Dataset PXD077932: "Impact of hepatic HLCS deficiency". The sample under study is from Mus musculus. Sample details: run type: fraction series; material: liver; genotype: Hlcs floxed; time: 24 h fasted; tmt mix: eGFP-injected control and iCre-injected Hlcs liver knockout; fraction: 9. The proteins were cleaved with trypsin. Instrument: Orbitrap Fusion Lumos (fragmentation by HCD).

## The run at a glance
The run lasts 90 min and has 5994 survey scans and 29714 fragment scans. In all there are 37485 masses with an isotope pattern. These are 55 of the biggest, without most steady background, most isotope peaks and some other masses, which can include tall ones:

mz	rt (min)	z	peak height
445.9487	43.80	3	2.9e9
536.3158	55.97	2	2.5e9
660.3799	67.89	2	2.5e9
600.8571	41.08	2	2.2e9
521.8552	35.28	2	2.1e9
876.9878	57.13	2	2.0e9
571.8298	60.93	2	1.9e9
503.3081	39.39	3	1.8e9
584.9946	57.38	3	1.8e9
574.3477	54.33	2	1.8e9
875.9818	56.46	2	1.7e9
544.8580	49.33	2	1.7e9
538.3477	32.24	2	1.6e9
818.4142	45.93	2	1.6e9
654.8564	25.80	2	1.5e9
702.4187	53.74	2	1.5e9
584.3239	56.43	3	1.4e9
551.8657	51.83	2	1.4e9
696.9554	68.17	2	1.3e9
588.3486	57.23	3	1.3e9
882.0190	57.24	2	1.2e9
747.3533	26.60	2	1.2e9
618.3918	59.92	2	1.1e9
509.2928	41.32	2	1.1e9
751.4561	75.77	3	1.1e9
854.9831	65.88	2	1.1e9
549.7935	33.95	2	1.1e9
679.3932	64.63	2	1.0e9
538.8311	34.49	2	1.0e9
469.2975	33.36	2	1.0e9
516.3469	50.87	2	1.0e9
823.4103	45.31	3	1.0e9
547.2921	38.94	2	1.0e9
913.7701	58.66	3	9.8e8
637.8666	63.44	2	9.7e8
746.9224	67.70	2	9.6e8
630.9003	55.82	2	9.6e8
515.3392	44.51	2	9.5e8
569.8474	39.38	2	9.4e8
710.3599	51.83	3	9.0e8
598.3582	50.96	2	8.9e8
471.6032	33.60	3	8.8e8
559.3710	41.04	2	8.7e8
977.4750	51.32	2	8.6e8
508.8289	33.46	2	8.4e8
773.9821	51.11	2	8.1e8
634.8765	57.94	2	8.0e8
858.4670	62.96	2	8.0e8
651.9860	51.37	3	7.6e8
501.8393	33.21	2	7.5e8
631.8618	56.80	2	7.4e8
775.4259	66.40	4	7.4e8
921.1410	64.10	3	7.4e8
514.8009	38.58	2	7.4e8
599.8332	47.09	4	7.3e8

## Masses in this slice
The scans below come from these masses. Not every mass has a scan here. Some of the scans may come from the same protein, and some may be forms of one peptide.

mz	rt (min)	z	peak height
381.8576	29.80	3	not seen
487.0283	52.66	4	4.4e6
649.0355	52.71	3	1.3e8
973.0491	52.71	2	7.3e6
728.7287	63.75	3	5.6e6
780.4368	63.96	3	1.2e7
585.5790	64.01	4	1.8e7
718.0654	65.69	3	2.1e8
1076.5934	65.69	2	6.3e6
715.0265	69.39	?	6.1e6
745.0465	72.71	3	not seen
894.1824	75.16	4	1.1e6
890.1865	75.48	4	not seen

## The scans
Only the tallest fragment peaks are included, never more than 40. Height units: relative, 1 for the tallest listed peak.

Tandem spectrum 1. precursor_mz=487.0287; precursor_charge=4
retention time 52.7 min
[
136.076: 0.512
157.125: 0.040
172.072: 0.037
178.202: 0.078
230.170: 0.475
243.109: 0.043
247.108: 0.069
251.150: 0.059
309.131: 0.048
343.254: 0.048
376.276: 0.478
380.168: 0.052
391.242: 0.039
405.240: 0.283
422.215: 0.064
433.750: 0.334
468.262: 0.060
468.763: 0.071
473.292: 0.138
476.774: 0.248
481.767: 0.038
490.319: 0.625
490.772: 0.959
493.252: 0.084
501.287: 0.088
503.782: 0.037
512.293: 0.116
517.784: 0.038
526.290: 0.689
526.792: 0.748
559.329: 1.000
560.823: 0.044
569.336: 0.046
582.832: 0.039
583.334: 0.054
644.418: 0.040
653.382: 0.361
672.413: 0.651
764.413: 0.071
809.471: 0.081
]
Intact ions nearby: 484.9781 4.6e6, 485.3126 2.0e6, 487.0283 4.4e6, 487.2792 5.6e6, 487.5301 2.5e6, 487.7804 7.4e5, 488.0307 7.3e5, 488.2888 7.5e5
Marked peaks:
136.076 → immonium Y
172.072 → int. GN
230.170 → tag ion
243.109 → int. GNA
251.150 → int. IH
309.131 → int. HGN
343.254 → b1
376.276 → y1
380.168 → int. HGNA
405.240 → b5(2+)
422.215 → int. IHGN
433.750 → b6(2+)
473.292 → y2-NH3
481.767 → b7-H2O(2+)
490.319 → y2
490.772 → b7(2+)
526.290 → b8(2+)
526.792 → b8(2+) 13C
559.329 → b3
582.832 → b9(2+)
583.334 → b9(2+) 13C
644.418 → a4
653.382 → y3
672.413 → b4
764.413 → y4-NH3
809.471 → b5
Proposed peptides:
* (+229.16)-LTDIHGNALQYNK(+229.16) - 99%

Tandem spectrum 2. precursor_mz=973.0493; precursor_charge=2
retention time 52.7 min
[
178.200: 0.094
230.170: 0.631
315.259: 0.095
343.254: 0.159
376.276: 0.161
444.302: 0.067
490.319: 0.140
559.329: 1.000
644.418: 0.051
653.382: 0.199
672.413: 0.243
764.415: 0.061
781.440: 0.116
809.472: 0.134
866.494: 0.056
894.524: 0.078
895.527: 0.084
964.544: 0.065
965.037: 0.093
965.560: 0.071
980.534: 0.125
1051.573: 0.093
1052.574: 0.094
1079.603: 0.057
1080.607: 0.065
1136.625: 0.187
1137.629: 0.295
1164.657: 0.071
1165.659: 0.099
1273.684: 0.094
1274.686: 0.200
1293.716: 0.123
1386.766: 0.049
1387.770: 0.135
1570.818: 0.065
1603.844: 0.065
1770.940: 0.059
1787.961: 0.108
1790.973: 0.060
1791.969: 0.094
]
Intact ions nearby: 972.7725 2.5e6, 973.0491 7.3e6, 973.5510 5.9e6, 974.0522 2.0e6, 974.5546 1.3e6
Same neutral mass as scan 1, at another charge and at about the same time. The peaks in common include scan 1's b1, b3, b4, b5, y1, y2 and y3.
Marked peaks:
230.170 → tag ion
315.259 → a1
343.254 → b1
376.276 → y1
444.302 → b2
490.319 → y2
559.329 → b3
644.418 → a4
653.382 → y3
672.413 → b4
764.415 → y4-NH3
781.440 → y4
809.472 → b5
866.494 → b6
894.524 → y5
895.527 → y5 13C
964.544 → parent-NH3(2+)
965.037 → parent-NH3(2+) 13C
965.560 → y6
980.534 → b7
1051.573 → b8
1052.574 → b8 13C
1079.603 → y7
1080.607 → y7 13C
1136.625 → y8
1164.657 → b9
1165.659 → b9 13C
1273.684 → y9
1386.766 → y10
Proposed peptides:
* (+229.16)-LTDIHGNALQYNK(+229.16) - 99%

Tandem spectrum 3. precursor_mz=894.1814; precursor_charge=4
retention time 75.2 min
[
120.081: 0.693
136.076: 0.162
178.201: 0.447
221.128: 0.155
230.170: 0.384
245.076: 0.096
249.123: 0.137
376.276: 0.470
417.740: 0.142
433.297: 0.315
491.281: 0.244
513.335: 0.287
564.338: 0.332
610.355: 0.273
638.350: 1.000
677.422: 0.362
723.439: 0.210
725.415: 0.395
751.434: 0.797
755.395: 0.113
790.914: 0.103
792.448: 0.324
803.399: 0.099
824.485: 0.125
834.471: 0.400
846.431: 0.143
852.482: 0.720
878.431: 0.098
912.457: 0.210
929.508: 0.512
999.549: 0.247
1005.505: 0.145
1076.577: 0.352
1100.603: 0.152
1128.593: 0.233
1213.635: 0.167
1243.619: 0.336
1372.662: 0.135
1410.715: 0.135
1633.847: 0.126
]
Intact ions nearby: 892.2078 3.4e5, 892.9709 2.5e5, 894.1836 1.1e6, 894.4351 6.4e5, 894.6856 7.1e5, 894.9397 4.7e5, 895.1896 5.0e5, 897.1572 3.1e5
Marked peaks:
120.081 → immonium F
221.128 → int. TF-CO
230.170 → tag ion
245.076 → int. ED
249.123 → int. TF
376.276 → y1
433.297 → y2
491.281 → b3
564.338 → y3
610.355 → a4
638.350 → b4
677.422 → y4
723.439 → a5
751.434 → b5
792.448 → y5
824.485 → a6
834.471 → b6-H2O
852.482 → b6
878.431 → y13-NH3(2+)
929.508 → y6
999.549 → b7
1076.577 → y7
1100.603 → a8
1128.593 → b8
1213.635 → y8
1243.619 → b9
1372.662 → b10
1410.715 → y10-CH4SO
Proposed peptides:
* (+229.16)-GFGFITFEDEQSVDQAVNM(+15.99)HFHDIMGK(+229.16) - 99%

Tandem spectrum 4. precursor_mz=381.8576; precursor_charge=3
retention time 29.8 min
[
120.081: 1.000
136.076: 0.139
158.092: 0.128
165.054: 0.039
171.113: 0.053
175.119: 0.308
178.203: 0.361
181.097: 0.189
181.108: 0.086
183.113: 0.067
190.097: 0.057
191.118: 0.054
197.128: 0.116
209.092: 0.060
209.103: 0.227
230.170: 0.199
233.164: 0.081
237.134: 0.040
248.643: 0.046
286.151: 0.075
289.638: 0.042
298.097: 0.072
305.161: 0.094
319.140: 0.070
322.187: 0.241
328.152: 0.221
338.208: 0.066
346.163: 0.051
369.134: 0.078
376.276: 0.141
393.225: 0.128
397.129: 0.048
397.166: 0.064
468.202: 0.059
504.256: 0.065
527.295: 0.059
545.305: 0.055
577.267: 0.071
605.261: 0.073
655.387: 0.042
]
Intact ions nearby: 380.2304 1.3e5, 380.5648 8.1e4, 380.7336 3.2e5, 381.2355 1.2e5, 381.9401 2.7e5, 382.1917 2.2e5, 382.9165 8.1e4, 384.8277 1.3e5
Marked peaks: none made
Proposed peptides: unknown

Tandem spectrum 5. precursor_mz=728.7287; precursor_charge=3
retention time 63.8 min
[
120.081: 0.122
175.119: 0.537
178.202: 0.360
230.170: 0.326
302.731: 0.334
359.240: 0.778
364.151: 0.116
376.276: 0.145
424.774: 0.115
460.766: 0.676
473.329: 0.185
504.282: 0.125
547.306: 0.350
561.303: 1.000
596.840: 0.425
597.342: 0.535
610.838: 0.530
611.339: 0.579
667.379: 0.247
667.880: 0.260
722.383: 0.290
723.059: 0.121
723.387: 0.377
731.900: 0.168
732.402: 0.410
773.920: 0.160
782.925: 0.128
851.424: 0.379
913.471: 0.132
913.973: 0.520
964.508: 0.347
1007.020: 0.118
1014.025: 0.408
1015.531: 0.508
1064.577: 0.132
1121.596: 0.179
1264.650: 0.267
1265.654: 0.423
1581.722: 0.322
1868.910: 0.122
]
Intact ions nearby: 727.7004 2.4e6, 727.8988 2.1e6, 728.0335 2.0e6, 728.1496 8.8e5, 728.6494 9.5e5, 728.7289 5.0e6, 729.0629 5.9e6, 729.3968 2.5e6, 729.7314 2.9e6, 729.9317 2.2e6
Marked peaks:
120.081 → immonium F
175.119 → y1
230.170 → tag ion
359.240 → y3
364.151 → int. TFD
460.766 → b3(2+)
504.282 → b4(2+)
561.303 → b5(2+)
610.838 → b6(2+)
611.339 → b6(2+) 13C
667.379 → b7(2+)
667.880 → b7(2+) 13C
722.383 → y6
723.059 → parent-NH3(3+)
723.387 → b8-NH3(2+)
731.900 → b8(2+)
851.424 → y7
913.471 → b11(2+)
964.508 → y8
1121.596 → b5
1264.650 → y11
Proposed peptides:
* (+229.16)-K(+229.16)W(+31.99)DSNVIETFDIAR - 90%

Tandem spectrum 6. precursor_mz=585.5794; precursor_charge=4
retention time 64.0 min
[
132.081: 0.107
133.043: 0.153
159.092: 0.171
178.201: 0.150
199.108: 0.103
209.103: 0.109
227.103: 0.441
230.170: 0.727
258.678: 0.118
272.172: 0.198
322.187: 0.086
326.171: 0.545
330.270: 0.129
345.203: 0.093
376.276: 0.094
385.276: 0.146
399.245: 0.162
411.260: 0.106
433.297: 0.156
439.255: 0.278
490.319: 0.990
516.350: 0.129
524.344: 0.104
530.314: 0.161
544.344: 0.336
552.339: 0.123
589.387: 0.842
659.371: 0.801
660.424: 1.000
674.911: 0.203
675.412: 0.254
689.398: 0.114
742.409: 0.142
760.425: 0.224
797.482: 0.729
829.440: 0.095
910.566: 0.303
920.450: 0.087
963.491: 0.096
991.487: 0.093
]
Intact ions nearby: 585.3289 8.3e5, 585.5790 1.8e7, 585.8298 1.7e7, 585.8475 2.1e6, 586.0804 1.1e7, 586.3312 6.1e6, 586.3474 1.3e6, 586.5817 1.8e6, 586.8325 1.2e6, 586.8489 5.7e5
Marked peaks:
133.043 → immonium C(cam)
159.092 → immonium W
199.108 → int. PE-CO
209.103 → int. HA
227.103 → int. PE
230.170 → tag ion
322.187 → int. LHA
326.171 → int. PEV
330.270 → a1
376.276 → y1
399.245 → y6(2+)
433.297 → y2
439.255 → int. PEVI
490.319 → y3
516.350 → a2
544.344 → b2
552.339 → int. PEVIL
589.387 → y4
659.371 → b3
660.424 → y5
674.911 → y11(2+)
675.412 → y11(2+) 13C
689.398 → int. PEVILH
742.409 → b4-H2O
760.425 → b4
797.482 → y6
910.566 → y7
920.450 → b5
963.491 → a6
991.487 → b6
Proposed peptides:
* K(+229.16)WDTC(+57.02)APEVILHAVGGK(+229.16) - 98%

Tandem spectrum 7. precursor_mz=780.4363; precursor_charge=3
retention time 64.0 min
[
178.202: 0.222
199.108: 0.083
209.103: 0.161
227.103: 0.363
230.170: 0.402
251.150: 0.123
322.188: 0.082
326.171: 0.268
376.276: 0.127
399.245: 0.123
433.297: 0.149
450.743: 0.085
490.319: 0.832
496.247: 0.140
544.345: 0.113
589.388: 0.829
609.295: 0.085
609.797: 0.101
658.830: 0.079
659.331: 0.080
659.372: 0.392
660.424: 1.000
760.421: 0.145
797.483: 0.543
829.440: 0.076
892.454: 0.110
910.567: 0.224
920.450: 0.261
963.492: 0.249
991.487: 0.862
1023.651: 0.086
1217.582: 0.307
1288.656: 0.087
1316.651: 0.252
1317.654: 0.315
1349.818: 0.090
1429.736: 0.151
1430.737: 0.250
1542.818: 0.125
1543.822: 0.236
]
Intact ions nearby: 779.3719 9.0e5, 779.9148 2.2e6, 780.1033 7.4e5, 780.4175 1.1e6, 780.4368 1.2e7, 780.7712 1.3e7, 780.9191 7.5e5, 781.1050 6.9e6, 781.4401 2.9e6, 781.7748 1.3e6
The same neutral mass as scan 6, in a different charge state and at about the same time. Shared peaks include that scan's y1, y2, y3, y4, y5, y6, y6(2+) and y7.
Marked peaks:
199.108 → int. PE-CO
209.103 → int. HA
227.103 → int. PE
230.170 → tag ion
251.150 → int. LH
322.188 → int. LHA
326.171 → int. PEV
376.276 → y1
399.245 → y6(2+)
433.297 → y2
490.319 → y3
496.247 → b6(2+)
544.345 → b2
589.388 → y4
609.295 → b8(2+)
609.797 → b8(2+) 13C
658.830 → b9(2+)
659.331 → b9(2+) 13C
659.372 → b3
660.424 → y5
760.421 → b4
797.483 → y6
892.454 → a5
910.567 → y7
920.450 → b5
963.492 → a6
991.487 → b6
1023.651 → y8
1217.582 → b8
1288.656 → a9
1316.651 → b9
1317.654 → b9 13C
1429.736 → b10
1430.737 → b10 13C
1542.818 → b11
Proposed peptides:
* K(+229.16)WDTC(+57.02)APEVILHAVGGK(+229.16) - 55%
* (+229.16)-KWDTC(+57.02)APEVILHAVGGK(+229.16) - 45%

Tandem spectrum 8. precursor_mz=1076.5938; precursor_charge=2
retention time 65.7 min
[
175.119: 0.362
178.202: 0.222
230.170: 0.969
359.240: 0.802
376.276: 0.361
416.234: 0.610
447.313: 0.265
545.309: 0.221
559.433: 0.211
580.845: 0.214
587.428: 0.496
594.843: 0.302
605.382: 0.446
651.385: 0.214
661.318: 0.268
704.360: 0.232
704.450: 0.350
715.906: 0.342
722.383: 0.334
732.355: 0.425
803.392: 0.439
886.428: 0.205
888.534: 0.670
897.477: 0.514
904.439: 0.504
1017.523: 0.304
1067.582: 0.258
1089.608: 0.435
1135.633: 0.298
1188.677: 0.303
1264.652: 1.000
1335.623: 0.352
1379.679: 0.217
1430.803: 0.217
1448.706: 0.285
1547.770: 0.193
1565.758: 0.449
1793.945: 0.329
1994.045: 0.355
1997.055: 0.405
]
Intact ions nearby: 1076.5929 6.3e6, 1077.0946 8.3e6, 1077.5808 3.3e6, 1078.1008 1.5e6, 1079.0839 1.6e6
Relative to scan 5, the neutral mass is about 31.99 Da lighter. Shared peaks include that scan's y1, y3, y6 and y11. Moved by the same mass, divided by the ion's charge: that scan's b5 to 1089.608, b7(2+) to 651.385, b8(2+) to 715.906, b11(2+) to 897.477.
Marked peaks:
175.119 → y1
230.170 → tag ion
359.240 → y3
559.433 → a1
587.428 → b1
651.385 → b7(2+)
715.906 → b8(2+)
722.383 → y6
888.534 → b3
897.477 → b11(2+)
1067.582 → parent-H2O(2+)
1089.608 → b5
1188.677 → b6
1264.652 → y11
1379.679 → y12
1430.803 → b8
1565.758 → y13
1793.945 → b11
Proposed peptides:
* (+229.16)-K(+229.16)WDSNVIETFDIAR - 99%
Likely co-fragmented peptide: (+229.16)-ADMGGAATIC(+57.02)SAIVSAAK(+229.16), 2+, precursor 1076.58. Ions: y1 376.276, b2 416.234, y2 447.313, y4 605.382, b5 661.318, y5 704.450, b6 732.355, b7 803.392, b8 904.439, b9 1017.523, y9 1135.633, b12 1335.623, b13 1448.706, b14 1547.770

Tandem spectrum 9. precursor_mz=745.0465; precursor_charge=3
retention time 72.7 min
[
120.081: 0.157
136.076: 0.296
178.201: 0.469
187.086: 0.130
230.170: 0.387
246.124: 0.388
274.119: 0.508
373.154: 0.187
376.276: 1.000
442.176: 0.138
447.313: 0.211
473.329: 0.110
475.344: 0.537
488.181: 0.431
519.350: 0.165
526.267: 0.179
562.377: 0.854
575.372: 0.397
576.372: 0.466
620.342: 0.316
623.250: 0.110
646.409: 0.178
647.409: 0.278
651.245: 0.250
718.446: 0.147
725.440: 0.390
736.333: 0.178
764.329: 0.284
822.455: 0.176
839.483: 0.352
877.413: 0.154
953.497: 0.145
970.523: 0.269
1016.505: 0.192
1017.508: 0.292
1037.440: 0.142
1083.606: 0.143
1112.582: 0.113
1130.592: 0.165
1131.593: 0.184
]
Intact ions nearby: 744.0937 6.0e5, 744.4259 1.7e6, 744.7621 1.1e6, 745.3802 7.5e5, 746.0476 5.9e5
Marked peaks:
136.076 → immonium Y
230.170 → tag ion
246.124 → a2
274.119 → b2
373.154 → int. PM(+15.99)GA
376.276 → y1
475.344 → y2
488.181 → int. PM(+15.99)GAD
562.377 → y3
651.245 → int. PM(+15.99)GADY
725.440 → y4
822.455 → y5-NH3
839.483 → y5
953.497 → y6-NH3
970.523 → y6
1037.440 → b9
1083.606 → y7
Proposed peptides:
* SWLPM(+15.99)GADYIIMNYSVK(+229.16) - 95%

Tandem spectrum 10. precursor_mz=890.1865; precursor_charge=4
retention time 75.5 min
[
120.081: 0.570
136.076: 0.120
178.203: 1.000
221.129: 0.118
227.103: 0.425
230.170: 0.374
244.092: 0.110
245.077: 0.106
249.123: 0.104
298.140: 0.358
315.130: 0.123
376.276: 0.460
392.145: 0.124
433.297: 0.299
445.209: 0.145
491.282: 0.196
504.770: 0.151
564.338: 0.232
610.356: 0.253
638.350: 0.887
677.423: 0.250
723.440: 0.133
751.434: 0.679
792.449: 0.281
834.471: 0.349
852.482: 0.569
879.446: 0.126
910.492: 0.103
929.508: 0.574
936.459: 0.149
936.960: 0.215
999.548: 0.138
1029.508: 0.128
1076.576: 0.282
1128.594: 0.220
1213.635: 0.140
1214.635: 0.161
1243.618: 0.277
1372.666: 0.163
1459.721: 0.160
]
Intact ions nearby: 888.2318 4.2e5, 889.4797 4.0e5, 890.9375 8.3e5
Compared with scan 3, the neutral mass is about 15.98 Da lighter. Recurring here: scan 3's y1, y2, y3, y4, y5, y6, y7 and y8.
Marked peaks:
120.081 → immonium F
221.129 → int. TF-CO
230.170 → tag ion
244.092 → int. DQ
245.077 → int. ED
249.123 → int. TF
315.130 → int. DQA
376.276 → y1
392.145 → int. FED
433.297 → y2
491.282 → b3
564.338 → y3
610.356 → a4
638.350 → b4
677.423 → y4
723.440 → a5
751.434 → b5
792.449 → y5
834.471 → b6-H2O
852.482 → b6
929.508 → y6
936.459 → y14(2+)
936.960 → y14(2+) 13C
999.548 → b7
1029.508 → y16(2+)
1076.576 → y7
1128.594 → b8
1213.635 → y8
1214.635 → y8 13C
1243.618 → b9
1372.666 → b10
Proposed peptides:
* (+229.16)-GFGFITFEDEQSVDQAVNMHFHDIMGK(+229.16) - 99%

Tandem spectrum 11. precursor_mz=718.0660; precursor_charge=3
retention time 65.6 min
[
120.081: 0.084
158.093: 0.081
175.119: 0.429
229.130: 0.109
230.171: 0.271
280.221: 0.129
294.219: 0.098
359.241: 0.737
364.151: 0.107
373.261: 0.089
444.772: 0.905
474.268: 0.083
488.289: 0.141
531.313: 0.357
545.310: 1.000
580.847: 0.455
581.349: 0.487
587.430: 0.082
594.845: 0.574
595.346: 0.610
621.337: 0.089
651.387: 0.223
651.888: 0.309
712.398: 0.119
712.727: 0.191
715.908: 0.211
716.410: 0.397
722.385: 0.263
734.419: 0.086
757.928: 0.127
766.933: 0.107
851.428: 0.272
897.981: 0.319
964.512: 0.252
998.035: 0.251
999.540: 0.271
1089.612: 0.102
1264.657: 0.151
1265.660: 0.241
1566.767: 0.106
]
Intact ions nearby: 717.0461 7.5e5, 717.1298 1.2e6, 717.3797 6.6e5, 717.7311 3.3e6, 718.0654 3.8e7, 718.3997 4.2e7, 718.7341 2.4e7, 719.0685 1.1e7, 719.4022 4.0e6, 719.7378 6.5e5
Same neutral mass as scan 8, at another charge and at about the same time. Shared peaks include that scan's b1, b5, b7(2+), b8(2+), y1, y3, y6 and y11.
Marked peaks:
120.081 → immonium F
158.093 → y1-NH3
175.119 → y1
229.130 → y2-NH3
230.171 → tag ion
294.219 → b1(2+)
359.241 → y3
364.151 → int. TFD
444.772 → b3(2+)
474.268 → y4
488.289 → b4(2+)
545.310 → b5(2+)
587.430 → b1
594.845 → b6(2+)
595.346 → b6(2+) 13C
621.337 → y5
651.387 → b7(2+)
651.888 → b7(2+) 13C
712.398 → parent-NH3(3+)
712.727 → parent-NH3(3+) 13C
715.908 → b8(2+)
722.385 → y6
851.428 → y7
964.512 → y8
1089.612 → b5
1264.657 → y11
Proposed peptides:
* (+229.16)-K(+229.16)WDSNVIETFDIAR - 99%

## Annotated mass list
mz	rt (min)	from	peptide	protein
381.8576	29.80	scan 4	unassigned	-
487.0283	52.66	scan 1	(+229.16)-LTDIHGNALQYNK(+229.16)	Bpnt1
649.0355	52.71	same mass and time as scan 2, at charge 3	(+229.16)-LTDIHGNALQYNK(+229.16)	Bpnt1
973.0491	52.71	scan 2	(+229.16)-LTDIHGNALQYNK(+229.16)	Bpnt1
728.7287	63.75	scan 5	(+229.16)-K(+229.16)W(+31.99)DSNVIETFDIAR	Stard10
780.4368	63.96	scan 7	K(+229.16)WDTC(+57.02)APEVILHAVGGK(+229.16) (site uncertain)	Bpnt1
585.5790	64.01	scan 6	K(+229.16)WDTC(+57.02)APEVILHAVGGK(+229.16)	Bpnt1
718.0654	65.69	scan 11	(+229.16)-K(+229.16)WDSNVIETFDIAR	Stard10
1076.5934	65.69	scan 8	(+229.16)-K(+229.16)WDSNVIETFDIAR	Stard10
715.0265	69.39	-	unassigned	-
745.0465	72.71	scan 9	SWLPM(+15.99)GADYIIMNYSVK(+229.16)	Stard10
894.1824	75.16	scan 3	(+229.16)-GFGFITFEDEQSVDQAVNM(+15.99)HFHDIMGK(+229.16)	Dazap1
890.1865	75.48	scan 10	(+229.16)-GFGFITFEDEQSVDQAVNMHFHDIMGK(+229.16)	Dazap1

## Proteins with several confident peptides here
- Scans 1, 2, 6 and 7: 2 peptides of 3'(2'),5'-bisphosphate nucleotidase 1 (Bpnt1, Q9Z0S1). These scans cover residues 245-274 of its 308 residues.
- Scans 5, 8, 9 and 11: 2 peptides of START domain-containing protein 10 (Stard10, Q9JMD3). These scans cover residues 94-107 and 135-151 of its 291 residues.